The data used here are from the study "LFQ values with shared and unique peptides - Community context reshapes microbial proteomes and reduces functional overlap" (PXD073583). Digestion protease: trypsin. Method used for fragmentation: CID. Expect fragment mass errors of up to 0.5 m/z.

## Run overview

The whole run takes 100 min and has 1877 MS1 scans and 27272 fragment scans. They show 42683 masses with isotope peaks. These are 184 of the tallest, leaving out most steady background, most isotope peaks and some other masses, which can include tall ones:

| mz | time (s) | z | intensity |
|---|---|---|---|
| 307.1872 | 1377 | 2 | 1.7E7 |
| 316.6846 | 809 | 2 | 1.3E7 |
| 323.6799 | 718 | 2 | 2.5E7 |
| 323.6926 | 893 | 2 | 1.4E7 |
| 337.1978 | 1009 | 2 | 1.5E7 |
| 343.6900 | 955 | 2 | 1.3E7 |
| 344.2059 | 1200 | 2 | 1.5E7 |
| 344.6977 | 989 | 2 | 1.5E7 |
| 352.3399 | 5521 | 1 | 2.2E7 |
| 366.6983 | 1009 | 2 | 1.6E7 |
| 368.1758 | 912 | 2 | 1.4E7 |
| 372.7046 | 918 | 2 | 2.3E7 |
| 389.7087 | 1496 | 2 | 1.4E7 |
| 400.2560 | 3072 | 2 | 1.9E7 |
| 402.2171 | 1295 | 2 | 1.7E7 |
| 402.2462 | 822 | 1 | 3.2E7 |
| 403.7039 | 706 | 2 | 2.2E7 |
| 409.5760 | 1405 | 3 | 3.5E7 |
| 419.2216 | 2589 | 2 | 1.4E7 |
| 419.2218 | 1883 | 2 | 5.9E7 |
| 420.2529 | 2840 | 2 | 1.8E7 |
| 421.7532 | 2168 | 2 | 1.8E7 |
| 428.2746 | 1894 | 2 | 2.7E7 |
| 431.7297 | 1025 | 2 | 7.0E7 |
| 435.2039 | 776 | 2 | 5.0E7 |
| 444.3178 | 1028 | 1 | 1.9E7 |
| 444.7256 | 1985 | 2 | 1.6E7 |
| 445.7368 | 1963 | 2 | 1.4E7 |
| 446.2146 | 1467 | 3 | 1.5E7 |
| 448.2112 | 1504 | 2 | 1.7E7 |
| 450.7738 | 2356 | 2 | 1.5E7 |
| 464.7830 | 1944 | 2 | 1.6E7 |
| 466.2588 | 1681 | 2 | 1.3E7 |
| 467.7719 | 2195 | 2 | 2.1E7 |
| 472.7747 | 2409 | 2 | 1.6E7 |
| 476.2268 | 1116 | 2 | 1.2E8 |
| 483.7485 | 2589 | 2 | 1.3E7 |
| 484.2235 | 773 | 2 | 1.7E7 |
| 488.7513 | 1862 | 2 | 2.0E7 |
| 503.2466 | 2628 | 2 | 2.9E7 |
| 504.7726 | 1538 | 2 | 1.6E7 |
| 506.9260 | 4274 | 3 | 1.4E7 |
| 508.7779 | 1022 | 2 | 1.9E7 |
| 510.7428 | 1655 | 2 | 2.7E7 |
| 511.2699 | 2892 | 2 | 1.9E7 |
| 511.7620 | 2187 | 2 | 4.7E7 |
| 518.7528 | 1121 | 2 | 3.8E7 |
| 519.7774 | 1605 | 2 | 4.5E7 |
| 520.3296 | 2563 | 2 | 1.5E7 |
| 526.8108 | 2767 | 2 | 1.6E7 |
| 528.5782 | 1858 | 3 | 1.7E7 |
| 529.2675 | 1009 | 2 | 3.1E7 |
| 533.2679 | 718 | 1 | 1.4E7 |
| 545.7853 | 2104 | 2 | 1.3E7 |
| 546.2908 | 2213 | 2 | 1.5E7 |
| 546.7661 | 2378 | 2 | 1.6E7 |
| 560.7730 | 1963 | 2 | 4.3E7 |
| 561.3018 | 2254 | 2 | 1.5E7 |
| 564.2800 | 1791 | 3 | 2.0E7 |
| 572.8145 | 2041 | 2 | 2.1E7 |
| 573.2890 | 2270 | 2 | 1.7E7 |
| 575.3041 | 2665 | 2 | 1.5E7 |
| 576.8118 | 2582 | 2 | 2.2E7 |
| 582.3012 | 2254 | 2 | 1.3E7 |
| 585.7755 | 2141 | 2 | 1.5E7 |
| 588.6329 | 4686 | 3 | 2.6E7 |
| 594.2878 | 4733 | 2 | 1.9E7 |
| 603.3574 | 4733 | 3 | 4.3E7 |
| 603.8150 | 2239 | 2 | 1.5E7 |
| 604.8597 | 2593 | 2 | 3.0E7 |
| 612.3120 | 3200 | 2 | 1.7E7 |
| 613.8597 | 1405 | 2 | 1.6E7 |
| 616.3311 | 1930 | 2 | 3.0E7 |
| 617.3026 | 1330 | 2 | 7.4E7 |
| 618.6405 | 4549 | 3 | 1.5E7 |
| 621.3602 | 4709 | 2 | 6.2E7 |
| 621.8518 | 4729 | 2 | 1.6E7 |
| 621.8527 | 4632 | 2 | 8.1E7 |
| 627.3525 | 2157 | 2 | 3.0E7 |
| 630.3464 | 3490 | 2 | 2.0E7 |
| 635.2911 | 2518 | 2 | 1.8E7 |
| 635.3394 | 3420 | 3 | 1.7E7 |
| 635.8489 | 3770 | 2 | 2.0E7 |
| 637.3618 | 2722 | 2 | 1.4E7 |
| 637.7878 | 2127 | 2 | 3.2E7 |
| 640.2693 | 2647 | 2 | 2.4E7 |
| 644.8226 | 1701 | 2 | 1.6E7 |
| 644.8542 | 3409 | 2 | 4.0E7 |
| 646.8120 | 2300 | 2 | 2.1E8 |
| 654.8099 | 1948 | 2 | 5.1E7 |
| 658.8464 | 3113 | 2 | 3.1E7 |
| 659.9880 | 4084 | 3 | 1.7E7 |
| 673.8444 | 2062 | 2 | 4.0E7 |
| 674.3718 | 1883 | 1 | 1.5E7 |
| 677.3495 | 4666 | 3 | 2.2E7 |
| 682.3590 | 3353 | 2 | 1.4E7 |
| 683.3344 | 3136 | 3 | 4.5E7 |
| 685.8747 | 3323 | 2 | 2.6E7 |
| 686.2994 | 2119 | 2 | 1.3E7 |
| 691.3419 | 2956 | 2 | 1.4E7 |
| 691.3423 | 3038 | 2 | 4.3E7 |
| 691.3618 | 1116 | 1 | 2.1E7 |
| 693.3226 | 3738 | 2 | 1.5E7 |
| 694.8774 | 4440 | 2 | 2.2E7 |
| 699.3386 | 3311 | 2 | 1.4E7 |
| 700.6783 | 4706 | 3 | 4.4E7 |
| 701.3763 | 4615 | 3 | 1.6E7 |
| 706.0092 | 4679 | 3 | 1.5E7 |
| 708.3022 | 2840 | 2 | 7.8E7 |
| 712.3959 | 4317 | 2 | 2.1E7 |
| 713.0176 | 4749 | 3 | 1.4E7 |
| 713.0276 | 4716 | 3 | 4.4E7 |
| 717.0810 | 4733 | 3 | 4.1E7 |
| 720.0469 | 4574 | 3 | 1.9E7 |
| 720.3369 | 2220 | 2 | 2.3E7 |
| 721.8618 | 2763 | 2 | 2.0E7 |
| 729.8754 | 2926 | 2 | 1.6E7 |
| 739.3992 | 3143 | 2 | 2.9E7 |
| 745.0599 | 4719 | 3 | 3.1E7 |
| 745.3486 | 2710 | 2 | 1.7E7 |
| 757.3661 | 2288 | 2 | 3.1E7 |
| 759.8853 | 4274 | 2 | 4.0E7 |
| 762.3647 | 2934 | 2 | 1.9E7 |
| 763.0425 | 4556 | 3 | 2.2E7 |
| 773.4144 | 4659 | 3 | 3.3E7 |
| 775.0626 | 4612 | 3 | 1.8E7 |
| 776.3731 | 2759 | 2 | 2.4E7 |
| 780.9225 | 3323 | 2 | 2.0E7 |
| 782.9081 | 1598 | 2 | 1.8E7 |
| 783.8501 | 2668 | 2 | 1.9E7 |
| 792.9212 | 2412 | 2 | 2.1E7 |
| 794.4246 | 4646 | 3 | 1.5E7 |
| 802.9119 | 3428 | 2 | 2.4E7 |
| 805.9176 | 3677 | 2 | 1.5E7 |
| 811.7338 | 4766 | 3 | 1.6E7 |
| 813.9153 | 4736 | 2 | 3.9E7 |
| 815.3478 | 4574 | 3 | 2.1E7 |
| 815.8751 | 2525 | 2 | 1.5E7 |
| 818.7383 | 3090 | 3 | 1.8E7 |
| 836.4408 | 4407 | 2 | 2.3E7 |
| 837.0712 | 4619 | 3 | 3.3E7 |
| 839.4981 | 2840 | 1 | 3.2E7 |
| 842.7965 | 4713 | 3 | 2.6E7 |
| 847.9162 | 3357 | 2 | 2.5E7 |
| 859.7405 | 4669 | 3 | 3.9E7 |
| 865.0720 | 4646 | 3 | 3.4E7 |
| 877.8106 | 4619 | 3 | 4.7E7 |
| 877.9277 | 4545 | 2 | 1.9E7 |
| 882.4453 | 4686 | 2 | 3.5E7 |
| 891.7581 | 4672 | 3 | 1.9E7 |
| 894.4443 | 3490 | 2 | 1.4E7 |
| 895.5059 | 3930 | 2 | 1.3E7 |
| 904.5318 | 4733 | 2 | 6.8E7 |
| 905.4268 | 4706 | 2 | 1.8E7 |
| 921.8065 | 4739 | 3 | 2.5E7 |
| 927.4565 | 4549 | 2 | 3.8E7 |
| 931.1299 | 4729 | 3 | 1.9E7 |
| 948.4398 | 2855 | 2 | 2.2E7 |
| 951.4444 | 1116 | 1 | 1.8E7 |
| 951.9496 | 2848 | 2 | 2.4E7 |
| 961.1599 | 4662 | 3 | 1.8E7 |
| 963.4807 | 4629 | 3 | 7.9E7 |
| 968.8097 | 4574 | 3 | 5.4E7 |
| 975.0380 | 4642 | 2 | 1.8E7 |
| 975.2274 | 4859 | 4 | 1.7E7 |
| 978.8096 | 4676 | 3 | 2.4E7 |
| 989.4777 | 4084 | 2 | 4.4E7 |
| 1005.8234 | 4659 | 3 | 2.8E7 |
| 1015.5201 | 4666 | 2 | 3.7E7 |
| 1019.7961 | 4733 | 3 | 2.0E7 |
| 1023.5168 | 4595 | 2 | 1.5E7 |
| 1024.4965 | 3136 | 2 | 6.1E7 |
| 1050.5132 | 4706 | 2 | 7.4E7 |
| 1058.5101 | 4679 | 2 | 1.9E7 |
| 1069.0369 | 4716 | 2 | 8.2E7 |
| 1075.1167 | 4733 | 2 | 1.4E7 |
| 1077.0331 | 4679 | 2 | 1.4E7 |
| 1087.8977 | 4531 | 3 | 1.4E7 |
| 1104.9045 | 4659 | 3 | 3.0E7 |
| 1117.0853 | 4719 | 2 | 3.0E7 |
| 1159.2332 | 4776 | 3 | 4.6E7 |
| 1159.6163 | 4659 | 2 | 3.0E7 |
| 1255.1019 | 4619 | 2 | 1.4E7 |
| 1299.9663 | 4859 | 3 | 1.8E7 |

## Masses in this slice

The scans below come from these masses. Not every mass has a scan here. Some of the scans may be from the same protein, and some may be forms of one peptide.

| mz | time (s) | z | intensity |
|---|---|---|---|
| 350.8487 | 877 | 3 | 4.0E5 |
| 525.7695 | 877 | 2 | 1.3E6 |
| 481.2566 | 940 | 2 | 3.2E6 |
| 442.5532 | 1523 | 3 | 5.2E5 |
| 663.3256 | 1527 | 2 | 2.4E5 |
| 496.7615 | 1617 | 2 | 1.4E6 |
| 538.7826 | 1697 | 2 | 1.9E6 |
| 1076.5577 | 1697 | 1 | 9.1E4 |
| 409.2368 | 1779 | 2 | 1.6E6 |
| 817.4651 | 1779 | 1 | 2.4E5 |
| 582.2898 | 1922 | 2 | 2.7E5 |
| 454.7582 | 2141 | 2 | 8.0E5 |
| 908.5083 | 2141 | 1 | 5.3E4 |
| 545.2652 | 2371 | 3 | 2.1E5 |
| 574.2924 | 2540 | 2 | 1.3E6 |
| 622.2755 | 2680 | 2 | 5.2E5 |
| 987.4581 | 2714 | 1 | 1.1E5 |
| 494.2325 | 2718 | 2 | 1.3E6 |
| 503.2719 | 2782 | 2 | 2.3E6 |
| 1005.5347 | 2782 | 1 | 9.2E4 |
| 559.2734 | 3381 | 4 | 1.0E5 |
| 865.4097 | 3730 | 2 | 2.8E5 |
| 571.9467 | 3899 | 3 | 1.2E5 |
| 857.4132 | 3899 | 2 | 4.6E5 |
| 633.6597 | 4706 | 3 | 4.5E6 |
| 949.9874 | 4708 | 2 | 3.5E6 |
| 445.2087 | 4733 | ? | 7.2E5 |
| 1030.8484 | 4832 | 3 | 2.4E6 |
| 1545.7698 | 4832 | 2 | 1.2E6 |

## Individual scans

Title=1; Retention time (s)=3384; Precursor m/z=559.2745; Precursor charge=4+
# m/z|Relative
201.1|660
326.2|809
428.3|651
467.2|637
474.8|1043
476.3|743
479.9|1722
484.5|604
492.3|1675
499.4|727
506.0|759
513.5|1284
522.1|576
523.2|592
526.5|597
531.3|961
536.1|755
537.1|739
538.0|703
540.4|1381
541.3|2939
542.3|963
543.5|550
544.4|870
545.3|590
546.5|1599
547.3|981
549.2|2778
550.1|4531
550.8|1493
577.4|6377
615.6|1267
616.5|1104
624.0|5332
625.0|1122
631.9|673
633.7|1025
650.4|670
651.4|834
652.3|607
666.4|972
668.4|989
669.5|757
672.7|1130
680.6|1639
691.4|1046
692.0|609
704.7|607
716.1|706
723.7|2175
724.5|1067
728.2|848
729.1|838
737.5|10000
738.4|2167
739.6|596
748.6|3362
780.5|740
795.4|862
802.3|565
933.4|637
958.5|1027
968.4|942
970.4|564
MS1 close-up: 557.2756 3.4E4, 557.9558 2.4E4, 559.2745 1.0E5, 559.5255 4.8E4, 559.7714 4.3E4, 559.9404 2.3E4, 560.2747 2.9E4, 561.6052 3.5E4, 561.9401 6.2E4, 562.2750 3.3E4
Ranked matches:
1. INNPNDANDLGIGMVHQHFK	high, 99%
Annotated peaks:
492.3: y8++
541.3: b10++ or y4-H2O
577.4: y10++
633.7: y11++
650.4: b6-H2O
651.4: b6-NH3
668.4: b6
691.4: y12++
748.6: y13++
795.4: y6
968.4: b9

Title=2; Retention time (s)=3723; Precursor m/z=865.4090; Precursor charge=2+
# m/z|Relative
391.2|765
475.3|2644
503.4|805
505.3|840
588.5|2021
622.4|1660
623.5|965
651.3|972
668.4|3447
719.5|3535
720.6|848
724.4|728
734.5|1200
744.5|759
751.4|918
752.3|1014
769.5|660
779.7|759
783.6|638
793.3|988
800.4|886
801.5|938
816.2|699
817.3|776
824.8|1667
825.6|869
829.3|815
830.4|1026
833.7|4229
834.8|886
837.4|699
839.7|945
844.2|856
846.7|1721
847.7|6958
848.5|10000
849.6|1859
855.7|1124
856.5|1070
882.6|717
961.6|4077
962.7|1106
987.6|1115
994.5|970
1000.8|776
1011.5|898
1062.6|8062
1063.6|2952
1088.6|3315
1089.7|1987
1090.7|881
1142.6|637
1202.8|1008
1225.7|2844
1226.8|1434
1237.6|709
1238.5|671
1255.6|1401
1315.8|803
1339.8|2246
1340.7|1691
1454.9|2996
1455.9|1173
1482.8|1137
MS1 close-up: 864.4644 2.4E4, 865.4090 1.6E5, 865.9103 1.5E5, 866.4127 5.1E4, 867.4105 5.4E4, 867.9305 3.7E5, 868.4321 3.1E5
Ranked matches:
1. M[Oxidation]QDNYTIEMLNITK	high, 99%
Annotated peaks:
391.2: b3
475.3: y4
505.3: b4
588.5: y5
651.3: b5-NH3
668.4: b5
719.5: y6
720.6: y6 iso1
751.4: b6-H2O
752.3: b6-NH3
769.5: b6
848.5: y7
849.6: y7 iso1
882.6: b7
961.6: y8
962.7: y8 iso1
994.5: b8-NH3
1011.5: b8
1062.6: y9
1063.6: y9 iso1
1142.6: b9
1225.7: y10
1226.8: y10 iso1
1237.6: b10-H2O
1255.6: b10
1339.8: y11
1340.7: y11 iso1
1454.9: y12
1455.9: y12 iso1
1482.8: b12

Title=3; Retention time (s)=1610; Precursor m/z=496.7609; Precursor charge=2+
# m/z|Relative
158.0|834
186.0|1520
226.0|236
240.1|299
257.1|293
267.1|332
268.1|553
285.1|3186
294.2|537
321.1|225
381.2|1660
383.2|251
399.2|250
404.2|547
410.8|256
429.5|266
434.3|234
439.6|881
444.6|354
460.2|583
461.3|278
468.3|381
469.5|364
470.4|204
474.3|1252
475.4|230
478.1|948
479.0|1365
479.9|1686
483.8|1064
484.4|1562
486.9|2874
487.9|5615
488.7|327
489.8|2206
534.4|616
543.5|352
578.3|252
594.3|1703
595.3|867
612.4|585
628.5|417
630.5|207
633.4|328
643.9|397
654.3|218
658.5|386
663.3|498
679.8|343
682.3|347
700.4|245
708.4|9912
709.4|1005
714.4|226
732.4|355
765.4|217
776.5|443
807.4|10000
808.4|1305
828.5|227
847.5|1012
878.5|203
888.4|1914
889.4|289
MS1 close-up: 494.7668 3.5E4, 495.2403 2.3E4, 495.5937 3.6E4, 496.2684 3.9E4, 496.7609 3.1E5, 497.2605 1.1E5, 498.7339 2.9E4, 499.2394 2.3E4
Ranked matches:
1. NAVNNVSFK	high, 99%
Annotated peaks:
158.0: a2
186.0: b2
257.1: a3
267.1: b3-H2O
268.1: b3-NH3
285.1: b3
294.2: y2
381.2: y3
399.2: b4
404.2: y7++
439.6: y8++
487.9: prec-H2O++
594.3: y5
612.4: b6
682.3: b7-NH3
708.4: y6
709.4: y6 iso1
807.4: y7
808.4: y7 iso1
878.5: y8

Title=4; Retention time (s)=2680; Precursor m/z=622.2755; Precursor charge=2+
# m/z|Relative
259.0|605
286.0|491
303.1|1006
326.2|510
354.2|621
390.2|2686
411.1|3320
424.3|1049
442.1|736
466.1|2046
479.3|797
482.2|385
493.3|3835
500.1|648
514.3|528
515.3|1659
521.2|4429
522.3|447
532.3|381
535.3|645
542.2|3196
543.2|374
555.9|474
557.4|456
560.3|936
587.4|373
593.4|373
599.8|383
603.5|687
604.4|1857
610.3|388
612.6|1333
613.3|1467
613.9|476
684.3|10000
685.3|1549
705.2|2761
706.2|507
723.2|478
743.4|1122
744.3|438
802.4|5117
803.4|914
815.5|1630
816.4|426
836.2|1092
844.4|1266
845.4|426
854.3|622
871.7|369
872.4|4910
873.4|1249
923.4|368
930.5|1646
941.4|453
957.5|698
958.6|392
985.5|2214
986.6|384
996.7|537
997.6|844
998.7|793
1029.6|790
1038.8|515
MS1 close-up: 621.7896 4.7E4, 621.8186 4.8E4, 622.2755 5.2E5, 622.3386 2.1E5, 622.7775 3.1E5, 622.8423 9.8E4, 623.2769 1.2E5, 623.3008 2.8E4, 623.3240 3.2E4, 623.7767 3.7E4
Ranked matches:
1. EEIGMYMSGAR	high, 99%
Annotated peaks:
259.0: b2
303.1: y3
354.2: b3-H2O
390.2: y4
411.1: b4-H2O
493.3: y9++
521.2: y5
522.3: y5 iso1
542.2: b5-H2O
543.2: b5-H2O iso1
560.3: b5
613.3: prec-H2O++
684.3: y6
685.3: y6 iso1
705.2: b6-H2O
706.2: b6-H2O iso1
723.2: b6
815.5: y7
816.4: y7 iso1
872.4: y8
873.4: y8 iso1
923.4: b8-H2O
941.4: b8
985.5: y9
986.6: y9 iso1

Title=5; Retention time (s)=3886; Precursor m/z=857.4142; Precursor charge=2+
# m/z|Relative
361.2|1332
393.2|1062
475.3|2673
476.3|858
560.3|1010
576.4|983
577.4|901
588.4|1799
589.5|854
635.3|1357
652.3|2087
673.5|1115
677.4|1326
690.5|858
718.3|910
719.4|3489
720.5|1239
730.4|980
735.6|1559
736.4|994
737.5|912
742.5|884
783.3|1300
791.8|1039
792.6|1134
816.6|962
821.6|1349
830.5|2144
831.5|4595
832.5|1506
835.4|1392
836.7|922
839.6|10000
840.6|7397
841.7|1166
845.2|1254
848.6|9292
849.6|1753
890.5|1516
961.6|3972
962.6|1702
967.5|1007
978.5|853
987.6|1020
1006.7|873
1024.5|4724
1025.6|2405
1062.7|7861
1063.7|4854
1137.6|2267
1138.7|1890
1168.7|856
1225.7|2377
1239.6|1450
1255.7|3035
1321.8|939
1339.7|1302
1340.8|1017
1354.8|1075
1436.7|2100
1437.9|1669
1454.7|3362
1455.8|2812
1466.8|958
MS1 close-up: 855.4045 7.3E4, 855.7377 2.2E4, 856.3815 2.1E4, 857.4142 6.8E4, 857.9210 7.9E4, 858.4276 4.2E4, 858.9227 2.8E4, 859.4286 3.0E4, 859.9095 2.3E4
Relative to scan 2, this peptide measures about 15.99 Da lighter. Recurring here: that scan's y4, y5, y6, y8, y9, y10, y11 and y12. Moved by the same mass: scan 2's b5 to 652.3, b10 to 1239.6, b12 to 1466.8.
Ranked matches:
1. MQDNYTIEMLNITK	high, 99%
Annotated peaks:
361.2: y3
475.3: y4
476.3: y4 iso1
588.4: y5
589.5: y5 iso1
635.3: b5-NH3
652.3: b5
719.4: y6
720.5: y6 iso1
831.5: y7-NH3
832.5: y7-NH3 iso1
961.6: y8
962.6: y8 iso1
978.5: b8-NH3
1062.7: y9
1063.7: y9 iso1
1225.7: y10
1239.6: b10
1339.7: y11
1340.8: y11 iso1
1436.7: y12-H2O
1437.9: y12-H2O iso1
1454.7: y12
1455.8: y12 iso1
1466.8: b12

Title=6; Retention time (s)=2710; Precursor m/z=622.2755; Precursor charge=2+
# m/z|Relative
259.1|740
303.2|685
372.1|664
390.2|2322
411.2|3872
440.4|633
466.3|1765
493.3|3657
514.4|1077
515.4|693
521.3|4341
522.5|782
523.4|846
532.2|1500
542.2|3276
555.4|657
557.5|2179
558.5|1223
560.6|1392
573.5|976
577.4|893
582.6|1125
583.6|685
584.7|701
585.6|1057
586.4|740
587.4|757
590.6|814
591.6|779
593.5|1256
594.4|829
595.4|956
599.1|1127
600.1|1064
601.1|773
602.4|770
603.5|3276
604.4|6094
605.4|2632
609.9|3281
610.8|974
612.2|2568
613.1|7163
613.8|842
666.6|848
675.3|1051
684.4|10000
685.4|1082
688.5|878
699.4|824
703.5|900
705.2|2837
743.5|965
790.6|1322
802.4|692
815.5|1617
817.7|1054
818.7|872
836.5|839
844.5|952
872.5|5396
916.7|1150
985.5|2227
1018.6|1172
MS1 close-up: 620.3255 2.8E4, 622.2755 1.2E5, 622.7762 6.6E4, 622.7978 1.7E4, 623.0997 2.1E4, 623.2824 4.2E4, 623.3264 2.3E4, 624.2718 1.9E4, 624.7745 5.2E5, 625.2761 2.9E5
Same precursor as scan 4 and at about the same time. Recurring here: that scan's y3, y4, y5, y6, y7, y8, y9 and y9++.
Ranked matches:
1. EEIGMYMSGAR	high, 99%
Annotated peaks:
259.1: b2
303.2: y3
390.2: y4
411.2: b4-H2O
493.3: y9++
521.3: y5
522.5: y5 iso1
613.1: prec-H2O++
684.4: y6
685.4: y6 iso1
815.5: y7
872.5: y8
985.5: y9

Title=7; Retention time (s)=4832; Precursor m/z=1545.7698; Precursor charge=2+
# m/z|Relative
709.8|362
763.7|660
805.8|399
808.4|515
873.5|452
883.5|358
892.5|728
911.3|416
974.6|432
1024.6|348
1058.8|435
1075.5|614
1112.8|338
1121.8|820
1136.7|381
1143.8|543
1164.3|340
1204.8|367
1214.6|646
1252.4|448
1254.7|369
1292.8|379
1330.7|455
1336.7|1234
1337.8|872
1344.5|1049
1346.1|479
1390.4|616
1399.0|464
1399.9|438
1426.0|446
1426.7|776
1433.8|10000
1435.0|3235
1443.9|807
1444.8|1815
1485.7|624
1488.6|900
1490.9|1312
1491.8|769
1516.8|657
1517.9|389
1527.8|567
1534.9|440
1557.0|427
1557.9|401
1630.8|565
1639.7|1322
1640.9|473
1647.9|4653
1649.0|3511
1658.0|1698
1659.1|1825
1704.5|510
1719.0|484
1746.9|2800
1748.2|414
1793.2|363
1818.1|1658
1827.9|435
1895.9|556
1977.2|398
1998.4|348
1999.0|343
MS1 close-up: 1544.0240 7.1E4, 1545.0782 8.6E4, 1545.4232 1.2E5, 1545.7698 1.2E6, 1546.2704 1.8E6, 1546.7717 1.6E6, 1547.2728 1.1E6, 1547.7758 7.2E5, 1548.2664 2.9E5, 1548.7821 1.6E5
Ranked matches:
1. DNDILIFDEPTAVLTPSEIDELMQIMK	fairly high, 90%
Annotated peaks:
892.5: y7
1075.5: b9
1121.8: y20-H2O++
1336.7: y11
1337.8: y11 iso1
1344.5: b12
1426.7: b13-NH3
1433.8: y12
1435.0: y12 iso1
1443.9: b13
1488.6: y26++
1516.8: y13-H2O
1534.9: y13
1557.0: b14
1557.9: b14 iso1
1630.8: y14-NH3
1639.7: b15-H2O
1647.9: y14
1649.0: y14 iso1
1658.0: b15
1659.1: b15 iso1
1746.9: y15
1818.1: y16
1999.0: y18-NH3

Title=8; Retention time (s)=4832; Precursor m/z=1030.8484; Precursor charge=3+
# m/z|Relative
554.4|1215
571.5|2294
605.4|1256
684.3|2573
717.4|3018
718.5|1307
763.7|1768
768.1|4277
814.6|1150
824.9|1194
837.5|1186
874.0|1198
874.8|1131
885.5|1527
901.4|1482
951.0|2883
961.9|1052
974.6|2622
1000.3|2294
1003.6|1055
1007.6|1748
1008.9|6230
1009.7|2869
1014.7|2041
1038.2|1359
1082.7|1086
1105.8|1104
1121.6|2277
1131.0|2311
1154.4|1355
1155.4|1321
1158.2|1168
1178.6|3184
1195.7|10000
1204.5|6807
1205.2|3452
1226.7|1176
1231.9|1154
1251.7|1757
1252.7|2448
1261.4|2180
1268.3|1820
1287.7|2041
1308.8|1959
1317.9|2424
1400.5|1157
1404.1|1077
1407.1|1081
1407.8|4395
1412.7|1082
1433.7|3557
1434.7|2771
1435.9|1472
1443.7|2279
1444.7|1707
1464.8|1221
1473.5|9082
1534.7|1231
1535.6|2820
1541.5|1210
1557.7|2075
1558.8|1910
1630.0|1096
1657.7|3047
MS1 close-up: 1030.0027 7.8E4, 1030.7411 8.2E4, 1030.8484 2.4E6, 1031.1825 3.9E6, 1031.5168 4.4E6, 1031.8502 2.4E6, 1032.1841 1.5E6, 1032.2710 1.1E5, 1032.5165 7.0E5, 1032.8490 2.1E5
The same neutral mass as scan 7, in a different charge state and at about the same time. The peaks in common include that scan's b13, b15, y12 and y13.
Ranked matches:
1. DNDILIFDEPTAVLTPSEIDELMQIMK	fairly high, 90%
Annotated peaks:
684.3: b6
717.4: y12++
768.1: y13++
824.9: y14++
874.0: y15++
951.0: y17-H2O++
1007.6: y8
1008.9: y18++
1204.5: y21++
1251.7: y22-H2O++
1407.1: b25++
1433.7: y12
1434.7: y12 iso1
1443.7: b13
1444.7: b13 iso1
1534.7: y13
1657.7: b15

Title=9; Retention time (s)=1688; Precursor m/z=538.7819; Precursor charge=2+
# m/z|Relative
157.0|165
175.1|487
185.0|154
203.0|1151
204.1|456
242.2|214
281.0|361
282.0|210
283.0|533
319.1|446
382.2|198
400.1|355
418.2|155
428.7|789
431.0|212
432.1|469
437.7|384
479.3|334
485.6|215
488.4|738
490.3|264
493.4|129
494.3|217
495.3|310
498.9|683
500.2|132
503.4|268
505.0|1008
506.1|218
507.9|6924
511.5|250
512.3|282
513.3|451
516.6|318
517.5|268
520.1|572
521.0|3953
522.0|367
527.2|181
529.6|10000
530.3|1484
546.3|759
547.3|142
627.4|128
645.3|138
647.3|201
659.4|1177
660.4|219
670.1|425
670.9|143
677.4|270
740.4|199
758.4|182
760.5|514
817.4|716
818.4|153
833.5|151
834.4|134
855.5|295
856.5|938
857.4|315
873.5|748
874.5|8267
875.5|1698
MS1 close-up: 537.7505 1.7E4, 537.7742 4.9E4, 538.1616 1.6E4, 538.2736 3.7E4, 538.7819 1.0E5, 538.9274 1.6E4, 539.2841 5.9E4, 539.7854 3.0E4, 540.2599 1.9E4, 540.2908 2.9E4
Ranked matches:
1. TTGGTINLDGK	high, 99%
Annotated peaks:
175.1: a2
203.0: b2
242.2: b3-H2O
319.1: y3
400.1: b5-H2O
418.2: b5
432.1: y4
437.7: y9++
513.3: b6-H2O
529.6: prec-H2O++
546.3: y5
547.3: y5 iso1
645.3: b7
659.4: y6
660.4: y6 iso1
758.4: b8
760.5: y7
817.4: y8
818.4: y8 iso1
855.5: b9-H2O
856.5: y9-H2O or b9-NH3
873.5: b9
874.5: y9
875.5: y9 iso1

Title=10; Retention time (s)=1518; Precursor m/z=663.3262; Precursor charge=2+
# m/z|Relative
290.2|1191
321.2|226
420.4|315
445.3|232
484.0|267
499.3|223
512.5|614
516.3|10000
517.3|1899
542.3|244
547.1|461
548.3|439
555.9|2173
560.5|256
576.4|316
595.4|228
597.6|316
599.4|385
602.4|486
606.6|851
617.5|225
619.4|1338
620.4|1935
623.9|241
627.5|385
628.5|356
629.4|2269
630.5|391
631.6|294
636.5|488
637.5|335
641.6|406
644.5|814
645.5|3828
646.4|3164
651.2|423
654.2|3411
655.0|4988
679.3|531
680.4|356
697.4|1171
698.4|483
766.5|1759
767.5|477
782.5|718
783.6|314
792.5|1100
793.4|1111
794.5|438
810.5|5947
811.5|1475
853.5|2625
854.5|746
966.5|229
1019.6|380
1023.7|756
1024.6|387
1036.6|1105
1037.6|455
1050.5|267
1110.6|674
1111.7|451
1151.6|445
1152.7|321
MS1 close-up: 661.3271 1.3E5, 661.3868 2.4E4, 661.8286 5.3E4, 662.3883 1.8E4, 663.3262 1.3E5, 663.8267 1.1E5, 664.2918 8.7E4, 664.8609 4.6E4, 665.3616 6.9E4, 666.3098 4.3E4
Ranked matches:
1. NTSGLSHIPEDR	high, 99%
Annotated peaks:
290.2: y2
445.3: a5
499.3: y4-NH3
512.5: y9++
516.3: y4
517.3: y4 iso1
542.3: b6-H2O
555.9: y10++
560.5: b6
606.6: y11++
629.4: y5
630.5: y5 iso1
654.2: prec-H2O++
697.4: b7
698.4: b7 iso1
766.5: y6
767.5: y6 iso1
782.5: a8
792.5: b8-H2O
793.4: b8-NH3
794.5: b8-NH3 iso1
810.5: b8
811.5: b8 iso1
853.5: y7
854.5: y7 iso1
966.5: y8
1019.6: b10-NH3
1023.7: y9
1024.6: y9 iso1
1036.6: b10
1037.6: b10 iso1
1110.6: y10
1111.7: y10 iso1
1151.6: b11
1152.7: b11 iso1

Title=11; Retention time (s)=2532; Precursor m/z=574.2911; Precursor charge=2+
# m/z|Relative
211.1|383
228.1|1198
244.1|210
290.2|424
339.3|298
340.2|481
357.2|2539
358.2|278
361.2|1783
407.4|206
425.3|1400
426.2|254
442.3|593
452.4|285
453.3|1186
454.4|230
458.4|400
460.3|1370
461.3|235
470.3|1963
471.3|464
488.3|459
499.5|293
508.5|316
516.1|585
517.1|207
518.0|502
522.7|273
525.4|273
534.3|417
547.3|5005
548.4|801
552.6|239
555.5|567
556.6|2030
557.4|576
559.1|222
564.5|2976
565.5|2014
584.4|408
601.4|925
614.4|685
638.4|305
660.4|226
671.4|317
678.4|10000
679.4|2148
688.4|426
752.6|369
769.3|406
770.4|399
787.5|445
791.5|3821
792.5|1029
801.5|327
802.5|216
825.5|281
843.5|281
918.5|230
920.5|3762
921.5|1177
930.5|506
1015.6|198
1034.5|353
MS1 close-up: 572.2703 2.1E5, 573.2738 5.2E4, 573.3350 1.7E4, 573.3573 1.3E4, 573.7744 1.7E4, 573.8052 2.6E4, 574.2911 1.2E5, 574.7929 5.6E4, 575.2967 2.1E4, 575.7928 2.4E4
Ranked matches:
1. LNEIMSVADR	high, 99%
Annotated peaks:
211.1: b2-NH3
228.1: b2
290.2: y2
339.3: b3-H2O
340.2: b3-NH3
357.2: b3
358.2: b3 iso1
361.2: y3
453.3: b4-NH3
454.4: b4-NH3 iso1
460.3: y4
461.3: y4 iso1
470.3: b4
471.3: b4 iso1
547.3: y5
548.4: y5 iso1
584.4: b5-NH3
601.4: b5
671.4: b6-NH3
678.4: y6
679.4: y6 iso1
688.4: b6
787.5: b7
791.5: y7
792.5: y7 iso1
920.5: y8
921.5: y8 iso1
1034.5: y9

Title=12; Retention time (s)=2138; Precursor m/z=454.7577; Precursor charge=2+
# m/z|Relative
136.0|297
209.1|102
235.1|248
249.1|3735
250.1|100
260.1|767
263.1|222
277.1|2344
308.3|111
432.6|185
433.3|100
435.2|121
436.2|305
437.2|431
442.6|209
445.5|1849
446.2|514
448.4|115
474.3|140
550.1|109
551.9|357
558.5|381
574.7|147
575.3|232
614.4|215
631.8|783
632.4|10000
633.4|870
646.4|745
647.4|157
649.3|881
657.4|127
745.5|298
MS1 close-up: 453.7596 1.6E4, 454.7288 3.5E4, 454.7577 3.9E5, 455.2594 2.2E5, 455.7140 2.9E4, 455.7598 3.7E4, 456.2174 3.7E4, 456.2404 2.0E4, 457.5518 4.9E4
Ranked matches:
1. YIGTVDIK	high, 99%
Annotated peaks:
249.1: a2
277.1: b2
445.5: prec-H2O++
575.3: y5
614.4: y6-H2O
632.4: y6
633.4: y6 iso1
649.3: b6
745.5: y7

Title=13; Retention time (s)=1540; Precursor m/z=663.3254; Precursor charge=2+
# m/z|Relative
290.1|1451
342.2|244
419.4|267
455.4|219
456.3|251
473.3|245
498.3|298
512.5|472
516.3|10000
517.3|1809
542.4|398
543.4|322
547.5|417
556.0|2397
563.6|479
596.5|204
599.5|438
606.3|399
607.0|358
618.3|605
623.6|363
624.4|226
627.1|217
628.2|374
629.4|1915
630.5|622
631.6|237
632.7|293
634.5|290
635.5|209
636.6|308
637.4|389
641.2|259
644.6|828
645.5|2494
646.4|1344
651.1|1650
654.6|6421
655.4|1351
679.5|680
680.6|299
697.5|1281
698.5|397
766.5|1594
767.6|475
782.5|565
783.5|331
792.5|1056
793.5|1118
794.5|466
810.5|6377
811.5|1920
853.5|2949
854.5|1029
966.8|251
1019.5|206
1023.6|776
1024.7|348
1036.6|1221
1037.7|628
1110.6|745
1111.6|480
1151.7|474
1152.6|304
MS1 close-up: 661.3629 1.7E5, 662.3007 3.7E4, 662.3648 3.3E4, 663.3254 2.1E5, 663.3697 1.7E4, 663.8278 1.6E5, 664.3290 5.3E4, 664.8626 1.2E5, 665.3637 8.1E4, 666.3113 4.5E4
The same precursor as scan 10 and at about the same time. Shared peaks include that scan's y5, y6, y7, y9, y9++, y10, y10++ and y11++.
Ranked matches:
1. NTSGLSHIPEDR	high, 99%
Annotated peaks:
290.1: y2
342.2: b4-H2O
419.4: y3
455.4: b5-H2O
456.3: b5-NH3
473.3: b5
498.3: y4-H2O
512.5: y9++
516.3: y4
517.3: y4 iso1
542.4: b6-H2O
556.0: y10++
606.3: y11++
629.4: y5
630.5: y5 iso1
654.6: prec-H2O++
697.5: b7
698.5: b7 iso1
766.5: y6
767.6: y6 iso1
782.5: a8
792.5: b8-H2O
793.5: b8-NH3
794.5: b8-NH3 iso1
810.5: b8
811.5: b8 iso1
853.5: y7
854.5: y7 iso1
1023.6: y9
1024.7: y9 iso1
1036.6: b10
1037.7: b10 iso1
1110.6: y10
1111.6: y10 iso1
1151.7: b11
1152.6: b11 iso1

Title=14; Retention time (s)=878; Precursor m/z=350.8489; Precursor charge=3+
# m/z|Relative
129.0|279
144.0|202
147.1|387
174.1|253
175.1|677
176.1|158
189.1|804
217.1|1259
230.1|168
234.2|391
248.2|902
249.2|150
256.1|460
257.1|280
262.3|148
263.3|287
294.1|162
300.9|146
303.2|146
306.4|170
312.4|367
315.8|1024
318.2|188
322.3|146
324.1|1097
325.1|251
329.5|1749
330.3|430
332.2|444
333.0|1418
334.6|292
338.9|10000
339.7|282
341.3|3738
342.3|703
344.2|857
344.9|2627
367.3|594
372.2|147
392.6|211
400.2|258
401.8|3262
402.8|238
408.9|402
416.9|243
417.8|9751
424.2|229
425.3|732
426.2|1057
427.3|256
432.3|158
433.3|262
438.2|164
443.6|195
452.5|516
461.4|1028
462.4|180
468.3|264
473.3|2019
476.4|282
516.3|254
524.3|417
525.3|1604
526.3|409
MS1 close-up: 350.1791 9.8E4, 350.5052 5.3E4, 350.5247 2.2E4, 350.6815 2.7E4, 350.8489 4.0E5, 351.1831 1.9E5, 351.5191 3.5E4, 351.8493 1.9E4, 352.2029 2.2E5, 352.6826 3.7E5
Ranked matches:
1. DTTKEELSK	high, 98%
Annotated peaks:
147.1: y1
189.1: a2
217.1: b2
234.2: y2
344.9: prec-H2O+++
417.8: y7++

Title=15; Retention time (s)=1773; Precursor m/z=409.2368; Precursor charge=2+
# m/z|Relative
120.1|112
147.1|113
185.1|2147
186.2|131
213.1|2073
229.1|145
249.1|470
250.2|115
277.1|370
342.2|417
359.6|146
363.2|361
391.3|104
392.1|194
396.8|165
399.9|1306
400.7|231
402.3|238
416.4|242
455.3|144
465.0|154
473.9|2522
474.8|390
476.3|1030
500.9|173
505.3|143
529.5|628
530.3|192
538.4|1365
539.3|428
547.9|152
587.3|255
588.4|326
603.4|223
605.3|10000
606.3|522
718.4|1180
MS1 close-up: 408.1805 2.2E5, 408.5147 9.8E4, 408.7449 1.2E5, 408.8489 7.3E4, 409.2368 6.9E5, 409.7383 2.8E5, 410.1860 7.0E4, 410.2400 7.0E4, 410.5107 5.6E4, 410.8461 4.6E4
Ranked matches:
1. VLELSEK	fairly high, 85%
Annotated peaks:
147.1: y1
185.1: a2
213.1: b2
342.2: b3
363.2: y3
455.3: b4
476.3: y4
587.3: y5-H2O
588.4: y5-NH3
605.3: y5
606.3: y5 iso1
718.4: y6

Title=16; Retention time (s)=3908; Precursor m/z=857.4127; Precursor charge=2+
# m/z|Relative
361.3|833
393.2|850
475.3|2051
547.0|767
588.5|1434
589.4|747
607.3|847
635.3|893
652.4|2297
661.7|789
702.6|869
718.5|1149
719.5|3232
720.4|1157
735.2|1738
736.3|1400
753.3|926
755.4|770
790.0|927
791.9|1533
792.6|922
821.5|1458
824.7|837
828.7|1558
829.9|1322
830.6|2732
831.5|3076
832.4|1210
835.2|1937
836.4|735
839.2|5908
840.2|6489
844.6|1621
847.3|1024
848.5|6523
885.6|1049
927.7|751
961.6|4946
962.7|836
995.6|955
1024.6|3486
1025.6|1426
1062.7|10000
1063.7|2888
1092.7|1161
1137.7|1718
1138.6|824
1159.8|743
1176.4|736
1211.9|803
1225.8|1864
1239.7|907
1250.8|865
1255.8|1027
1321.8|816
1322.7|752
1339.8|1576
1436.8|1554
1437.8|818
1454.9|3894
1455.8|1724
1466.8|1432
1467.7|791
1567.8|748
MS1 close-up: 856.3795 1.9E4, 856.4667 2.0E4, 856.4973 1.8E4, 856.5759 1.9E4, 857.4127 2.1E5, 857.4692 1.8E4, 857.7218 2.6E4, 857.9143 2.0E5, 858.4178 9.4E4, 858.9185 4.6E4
The same precursor as scan 5 and at about the same time. The peaks in common include scan 5's y4, y5, y6, y8, y9, y10, y11 and y12.
Ranked matches:
1. MQDNYTIEMLNITK	high, 99%
Annotated peaks:
361.3: y3
475.3: y4
588.5: y5
589.4: y5 iso1
635.3: b5-NH3
652.4: b5
661.7: y11-H2O++
702.6: y6-NH3
719.5: y6
720.4: y6 iso1
753.3: b6
791.9: y13++
831.5: y7-NH3
832.4: y7-NH3 iso1
961.6: y8
962.7: y8 iso1
995.6: b8
1062.7: y9
1063.7: y9 iso1
1225.8: y10
1239.7: b10
1321.8: y11-H2O
1339.8: y11
1436.8: y12-H2O
1454.9: y12
1455.8: y12 iso1
1466.8: b12
1467.7: b12 iso1
1567.8: b13

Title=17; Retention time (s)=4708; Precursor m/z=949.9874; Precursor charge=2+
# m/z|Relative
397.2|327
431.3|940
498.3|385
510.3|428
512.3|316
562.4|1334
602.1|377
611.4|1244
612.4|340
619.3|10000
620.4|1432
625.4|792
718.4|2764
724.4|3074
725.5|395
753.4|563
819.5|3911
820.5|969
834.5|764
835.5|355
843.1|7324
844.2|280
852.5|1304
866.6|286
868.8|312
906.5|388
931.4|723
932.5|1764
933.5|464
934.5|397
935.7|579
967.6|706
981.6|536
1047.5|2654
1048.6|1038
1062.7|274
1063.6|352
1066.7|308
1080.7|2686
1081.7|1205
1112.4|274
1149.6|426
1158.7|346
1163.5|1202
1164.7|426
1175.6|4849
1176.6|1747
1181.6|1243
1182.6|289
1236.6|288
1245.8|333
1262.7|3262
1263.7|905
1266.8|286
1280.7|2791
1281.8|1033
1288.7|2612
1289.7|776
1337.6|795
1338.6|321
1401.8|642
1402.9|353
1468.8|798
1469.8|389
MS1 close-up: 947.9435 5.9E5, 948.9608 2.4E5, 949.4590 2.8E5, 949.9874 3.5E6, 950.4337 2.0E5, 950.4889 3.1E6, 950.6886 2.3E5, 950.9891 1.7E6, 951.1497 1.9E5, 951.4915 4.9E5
Ranked matches:
1. VDPDALIQDITVGMQQR	high, 99%
Annotated peaks:
431.3: y3
498.3: b5
562.4: y4
611.4: b6
612.4: b6 iso1
619.3: y5
620.4: y5 iso1
718.4: y6
724.4: b7
725.5: b7 iso1
819.5: y7
820.5: y7 iso1
834.5: b8-H2O
843.1: y15++
852.5: b8
932.5: y8
933.5: y8 iso1
967.6: b9
1047.5: y9
1048.6: y9 iso1
1062.7: b10-H2O
1063.6: b10-NH3
1080.7: b10
1081.7: b10 iso1
1158.7: y10-NH3
1163.5: b11-H2O
1175.6: y10
1176.6: y10 iso1
1181.6: b11
1182.6: b11 iso1
1262.7: b12-H2O
1280.7: b12
1281.8: b12 iso1
1288.7: y11
1289.7: y11 iso1
1337.6: b13
1338.6: b13 iso1
1401.8: y12
1402.9: y12 iso1
1468.8: b14
1469.8: b14 iso1

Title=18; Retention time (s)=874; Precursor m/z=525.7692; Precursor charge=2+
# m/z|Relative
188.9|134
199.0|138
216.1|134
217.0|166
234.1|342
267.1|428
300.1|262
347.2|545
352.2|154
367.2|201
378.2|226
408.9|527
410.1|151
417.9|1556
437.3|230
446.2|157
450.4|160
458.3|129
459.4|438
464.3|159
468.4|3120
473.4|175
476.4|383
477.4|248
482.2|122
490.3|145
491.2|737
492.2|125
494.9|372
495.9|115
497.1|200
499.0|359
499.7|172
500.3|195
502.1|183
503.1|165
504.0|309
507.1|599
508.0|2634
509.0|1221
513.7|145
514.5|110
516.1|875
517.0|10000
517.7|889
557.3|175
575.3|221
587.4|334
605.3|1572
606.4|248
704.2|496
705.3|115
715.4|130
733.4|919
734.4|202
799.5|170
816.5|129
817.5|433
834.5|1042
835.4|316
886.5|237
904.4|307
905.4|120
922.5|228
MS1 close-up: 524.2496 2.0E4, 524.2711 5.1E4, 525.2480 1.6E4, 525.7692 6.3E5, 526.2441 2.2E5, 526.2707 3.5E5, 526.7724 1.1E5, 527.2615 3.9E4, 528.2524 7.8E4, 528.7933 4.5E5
Ranked matches:
1. DTTKEELSK	high, 99%
Annotated peaks:
234.1: y2
300.1: b3-H2O
347.2: y3
367.2: y6++
417.9: y7++
468.4: y8++
476.4: y4
517.0: prec-H2O++
575.3: b5
587.4: y5-H2O
605.3: y5
606.4: y5 iso1
704.2: b6
705.3: b6 iso1
733.4: y6
734.4: y6 iso1
834.5: y7
835.4: y7 iso1
886.5: b8-H2O
904.4: b8
905.4: b8 iso1

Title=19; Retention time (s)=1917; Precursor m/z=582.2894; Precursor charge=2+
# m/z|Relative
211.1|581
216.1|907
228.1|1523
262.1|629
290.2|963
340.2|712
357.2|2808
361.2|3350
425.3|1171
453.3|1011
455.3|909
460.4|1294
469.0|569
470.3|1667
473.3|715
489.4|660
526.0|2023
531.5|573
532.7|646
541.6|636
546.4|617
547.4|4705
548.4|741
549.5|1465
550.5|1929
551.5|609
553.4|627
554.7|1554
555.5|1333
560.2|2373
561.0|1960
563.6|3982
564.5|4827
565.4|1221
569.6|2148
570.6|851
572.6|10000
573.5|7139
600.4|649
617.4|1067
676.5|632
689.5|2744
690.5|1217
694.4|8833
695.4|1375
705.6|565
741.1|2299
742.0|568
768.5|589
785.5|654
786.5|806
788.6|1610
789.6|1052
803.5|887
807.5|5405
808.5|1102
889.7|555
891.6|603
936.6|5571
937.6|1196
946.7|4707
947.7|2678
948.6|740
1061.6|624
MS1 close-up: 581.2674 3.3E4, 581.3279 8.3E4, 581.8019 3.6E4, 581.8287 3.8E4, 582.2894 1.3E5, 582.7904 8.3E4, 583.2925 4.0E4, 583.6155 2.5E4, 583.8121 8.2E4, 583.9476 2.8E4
Against scan 11, the neutral mass is about 16.00 Da heavier. Recurring here: scan 11's b2, b3, b4, y2, y3, y4 and y5. Shifted by that mass: that scan's b5 to 617.4, b7 to 803.5, y6 to 694.4, y7 to 807.5, y8 to 936.6.
Ranked matches:
1. LNEIM[Oxidation]SVADR	high, 99%
Annotated peaks:
211.1: b2-NH3
228.1: b2
290.2: y2
340.2: b3-NH3
357.2: b3
361.2: y3
453.3: b4-NH3
460.4: y4
469.0: y8++
470.3: b4
526.0: y9++
547.4: y5
548.4: y5 iso1
600.4: b5-NH3
617.4: b5
694.4: y6
695.4: y6 iso1
785.5: b7-H2O
786.5: b7-NH3
803.5: b7
807.5: y7
808.5: y7 iso1
936.6: y8
937.6: y8 iso1

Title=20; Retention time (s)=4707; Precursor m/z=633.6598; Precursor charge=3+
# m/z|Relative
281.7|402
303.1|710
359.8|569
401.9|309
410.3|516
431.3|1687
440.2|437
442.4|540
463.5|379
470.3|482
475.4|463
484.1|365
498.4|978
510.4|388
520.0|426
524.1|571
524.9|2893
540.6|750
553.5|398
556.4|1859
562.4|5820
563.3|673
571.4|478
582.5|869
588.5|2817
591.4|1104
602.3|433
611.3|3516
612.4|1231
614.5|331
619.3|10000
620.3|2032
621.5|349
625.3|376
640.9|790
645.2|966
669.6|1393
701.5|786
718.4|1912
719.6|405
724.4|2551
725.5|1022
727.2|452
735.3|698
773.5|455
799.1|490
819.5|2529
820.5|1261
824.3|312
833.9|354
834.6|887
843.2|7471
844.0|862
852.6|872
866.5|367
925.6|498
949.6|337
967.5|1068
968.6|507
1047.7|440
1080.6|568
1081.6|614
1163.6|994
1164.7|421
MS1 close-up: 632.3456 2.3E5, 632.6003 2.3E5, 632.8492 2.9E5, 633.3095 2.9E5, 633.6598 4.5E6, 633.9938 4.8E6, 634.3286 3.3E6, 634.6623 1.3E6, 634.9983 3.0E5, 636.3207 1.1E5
Same neutral mass as scan 17, in a different charge state and at about the same time. Shared peaks include scan 17's b9, b10, y3, y4, y5, y6, y7 and y15++.
Ranked matches:
1. VDPDALIQDITVGMQQR	high, 99%
Annotated peaks:
281.7: y4++
303.1: y2
359.8: y6++
431.3: y3
498.4: b5
562.4: y4
563.3: y4 iso1
582.5: b11-H2O++
588.5: y10++
591.4: b11++
602.3: y5-NH3
611.3: b6
612.4: b6 iso1
619.3: y5
620.3: y5 iso1
640.9: b12++
645.2: y11++
669.6: b13++
701.5: y12++
718.4: y6
719.6: y6 iso1
724.4: b7
725.5: b7 iso1
799.1: b15++
819.5: y7
820.5: y7 iso1
843.2: y15++
852.6: b8
967.5: b9
968.6: b9 iso1
1080.6: b10
1163.6: b11-H2O
1164.7: b11-H2O iso1

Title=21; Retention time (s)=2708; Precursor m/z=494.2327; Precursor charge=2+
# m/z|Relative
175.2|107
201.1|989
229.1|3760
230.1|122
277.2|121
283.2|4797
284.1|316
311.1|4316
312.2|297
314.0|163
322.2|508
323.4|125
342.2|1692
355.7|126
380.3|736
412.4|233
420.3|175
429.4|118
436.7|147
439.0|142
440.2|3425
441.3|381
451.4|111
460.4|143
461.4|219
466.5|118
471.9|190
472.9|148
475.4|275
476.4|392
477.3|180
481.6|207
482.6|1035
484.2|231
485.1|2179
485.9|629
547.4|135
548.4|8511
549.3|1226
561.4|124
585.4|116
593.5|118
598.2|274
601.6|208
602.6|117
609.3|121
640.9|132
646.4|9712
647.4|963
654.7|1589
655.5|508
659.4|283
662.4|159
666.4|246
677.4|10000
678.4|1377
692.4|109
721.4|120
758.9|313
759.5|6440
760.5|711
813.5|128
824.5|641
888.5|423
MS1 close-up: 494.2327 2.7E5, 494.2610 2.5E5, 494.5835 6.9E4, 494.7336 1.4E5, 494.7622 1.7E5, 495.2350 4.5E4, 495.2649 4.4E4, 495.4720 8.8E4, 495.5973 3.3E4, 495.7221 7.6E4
Ranked matches:
1. YFEPEFR	fairly high, 95%
Annotated peaks:
283.2: a2
311.1: b2
322.2: y2
440.2: b3
441.3: b3 iso1
485.1: prec-H2O++
548.4: y4
549.3: y4 iso1
659.4: y5-H2O
666.4: b5
677.4: y5
678.4: y5 iso1
824.5: y6

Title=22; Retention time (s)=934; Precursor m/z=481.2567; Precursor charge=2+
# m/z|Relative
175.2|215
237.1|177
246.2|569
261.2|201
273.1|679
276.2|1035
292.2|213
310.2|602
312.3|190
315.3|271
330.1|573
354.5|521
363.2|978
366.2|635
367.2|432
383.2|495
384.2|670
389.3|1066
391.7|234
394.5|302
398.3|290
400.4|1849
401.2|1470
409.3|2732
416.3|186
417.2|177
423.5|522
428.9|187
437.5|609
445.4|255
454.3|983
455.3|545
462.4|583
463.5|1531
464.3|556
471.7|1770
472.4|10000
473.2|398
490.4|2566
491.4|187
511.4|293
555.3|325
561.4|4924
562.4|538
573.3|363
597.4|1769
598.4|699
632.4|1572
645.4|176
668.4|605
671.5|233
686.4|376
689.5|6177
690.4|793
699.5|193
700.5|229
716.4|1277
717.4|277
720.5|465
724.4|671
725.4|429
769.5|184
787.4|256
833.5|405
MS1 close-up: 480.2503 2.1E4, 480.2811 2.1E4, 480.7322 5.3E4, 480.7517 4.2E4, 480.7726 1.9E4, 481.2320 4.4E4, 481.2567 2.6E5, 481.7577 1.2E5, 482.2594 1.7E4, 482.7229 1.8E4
Ranked matches:
1. SGQGAATITR	high, 99%
Annotated peaks:
175.2: y1
273.1: b3
276.2: y2
330.1: b4
383.2: b5-H2O
384.2: b5-NH3
389.3: y3
400.4: y8-H2O++
401.2: b5
409.3: y8++
454.3: b6-H2O
472.4: prec-H2O++
490.4: y4
491.4: y4 iso1
555.3: b7-H2O
561.4: y5
562.4: y5 iso1
573.3: b7
632.4: y6
668.4: b8-H2O
671.5: y7-H2O
686.4: b8
689.5: y7
690.4: y7 iso1
787.4: b9

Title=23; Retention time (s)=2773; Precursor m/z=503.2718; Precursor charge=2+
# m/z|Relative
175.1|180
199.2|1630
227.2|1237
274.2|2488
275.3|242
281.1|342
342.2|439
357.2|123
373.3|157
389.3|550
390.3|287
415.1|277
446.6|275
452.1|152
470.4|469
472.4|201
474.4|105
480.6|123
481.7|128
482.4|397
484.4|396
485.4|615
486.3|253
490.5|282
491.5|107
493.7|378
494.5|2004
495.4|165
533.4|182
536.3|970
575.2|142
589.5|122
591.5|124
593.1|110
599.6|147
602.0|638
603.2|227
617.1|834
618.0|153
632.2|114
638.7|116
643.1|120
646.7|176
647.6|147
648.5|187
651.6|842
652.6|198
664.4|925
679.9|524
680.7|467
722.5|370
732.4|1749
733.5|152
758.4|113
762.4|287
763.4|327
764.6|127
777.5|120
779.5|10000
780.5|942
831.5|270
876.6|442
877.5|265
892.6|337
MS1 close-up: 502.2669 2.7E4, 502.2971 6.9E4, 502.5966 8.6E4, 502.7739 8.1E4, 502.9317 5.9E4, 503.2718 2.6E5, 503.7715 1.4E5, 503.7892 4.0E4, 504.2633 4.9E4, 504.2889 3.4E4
Ranked matches:
1. LIDQFDVR	high, 99%
Annotated peaks:
199.2: a2
227.2: b2
274.2: y2
342.2: b3
389.3: y3
470.4: b4
494.5: prec-H2O++
536.3: y4
664.4: y5
732.4: b6
733.5: b6 iso1
762.4: y6-NH3
779.5: y6
780.5: y6 iso1
831.5: b7
892.6: y7

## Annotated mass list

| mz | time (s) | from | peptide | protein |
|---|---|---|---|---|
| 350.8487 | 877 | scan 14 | DTTKEELSK | Simple sugar transport system ATP-binding protein (A0A1M5T559) |
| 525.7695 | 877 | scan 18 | DTTKEELSK | Simple sugar transport system ATP-binding protein (A0A1M5T559) |
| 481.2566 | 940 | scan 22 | SGQGAATITR | Simple sugar transport system ATP-binding protein (A0A1M5T559) |
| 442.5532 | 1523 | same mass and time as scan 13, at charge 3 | NTSGLSHIPEDR | Simple sugar transport system ATP-binding protein (A0A1M5T559) |
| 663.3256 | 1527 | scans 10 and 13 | NTSGLSHIPEDR | Simple sugar transport system ATP-binding protein (A0A1M5T559) |
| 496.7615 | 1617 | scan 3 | NAVNNVSFK | Simple sugar transport system ATP-binding protein (A0A1M5T559) |
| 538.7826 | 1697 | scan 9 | TTGGTINLDGK | Simple sugar transport system ATP-binding protein (A0A1M5T559) |
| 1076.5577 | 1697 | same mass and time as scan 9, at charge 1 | TTGGTINLDGK | Simple sugar transport system ATP-binding protein (A0A1M5T559) |
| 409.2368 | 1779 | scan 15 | VLELSEK | Simple sugar transport system ATP-binding protein (A0A1M5T559) |
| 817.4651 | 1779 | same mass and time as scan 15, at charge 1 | VLELSEK | Simple sugar transport system ATP-binding protein (A0A1M5T559) |
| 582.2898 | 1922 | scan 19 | LNEIM[Oxidation]SVADR | Simple sugar transport system ATP-binding protein (A0A1M5T559) |
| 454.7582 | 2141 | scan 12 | YIGTVDIK | Simple sugar transport system ATP-binding protein (A0A1M5T559) |
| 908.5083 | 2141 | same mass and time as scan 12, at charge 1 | YIGTVDIK | Simple sugar transport system ATP-binding protein (A0A1M5T559) |
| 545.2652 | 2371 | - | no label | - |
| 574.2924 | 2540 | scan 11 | LNEIMSVADR | Simple sugar transport system ATP-binding protein (A0A1M5T559) |
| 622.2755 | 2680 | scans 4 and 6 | EEIGMYMSGAR | Simple sugar transport system ATP-binding protein (A0A1M5T559) |
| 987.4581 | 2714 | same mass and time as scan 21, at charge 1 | YFEPEFR | Simple sugar transport system ATP-binding protein (A0A1M5T559) |
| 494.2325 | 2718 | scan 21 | YFEPEFR | Simple sugar transport system ATP-binding protein (A0A1M5T559) |
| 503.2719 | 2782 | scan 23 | LIDQFDVR | Simple sugar transport system ATP-binding protein (A0A1M5T559) |
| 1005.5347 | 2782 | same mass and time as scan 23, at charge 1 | LIDQFDVR | Simple sugar transport system ATP-binding protein (A0A1M5T559) |
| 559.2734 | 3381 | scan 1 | INNPNDANDLGIGMVHQHFK | Simple sugar transport system ATP-binding protein (A0A1M5T559) |
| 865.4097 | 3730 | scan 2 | M[Oxidation]QDNYTIEMLNITK | Simple sugar transport system ATP-binding protein (A0A1M5T559) |
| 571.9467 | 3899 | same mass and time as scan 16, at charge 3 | MQDNYTIEMLNITK | Simple sugar transport system ATP-binding protein (A0A1M5T559) |
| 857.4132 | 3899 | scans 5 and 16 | MQDNYTIEMLNITK | Simple sugar transport system ATP-binding protein (A0A1M5T559) |
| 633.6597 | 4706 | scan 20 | VDPDALIQDITVGMQQR | Simple sugar transport system ATP-binding protein (A0A1M5T559) |
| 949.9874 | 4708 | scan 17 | VDPDALIQDITVGMQQR | Simple sugar transport system ATP-binding protein (A0A1M5T559) |
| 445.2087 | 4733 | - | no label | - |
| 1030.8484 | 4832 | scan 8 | DNDILIFDEPTAVLTPSEIDELMQIMK | Simple sugar transport system ATP-binding protein (A0A1M5T559) |
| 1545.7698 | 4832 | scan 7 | DNDILIFDEPTAVLTPSEIDELMQIMK | Simple sugar transport system ATP-binding protein (A0A1M5T559) |

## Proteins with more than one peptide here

- Scans 1, 2, 3, 4, 5, 6, 7, 8, 9, 10, 11, 12, 13, 14, 15, 16, 17, 18, 19, 20, 21, 22 and 23: 15 peptides of Simple sugar transport system ATP-binding protein (SAMN02745229_00492, A0A1M5T559, Butyrivibrio fibrisolvens). These scans cover residues 1-14, 72-91, 123-129, 134-150, 160-186, 202-211, 220-236, 274-282, 312-322, 333-344, 364-370, 388-405 and 496-506 of its 512 residues.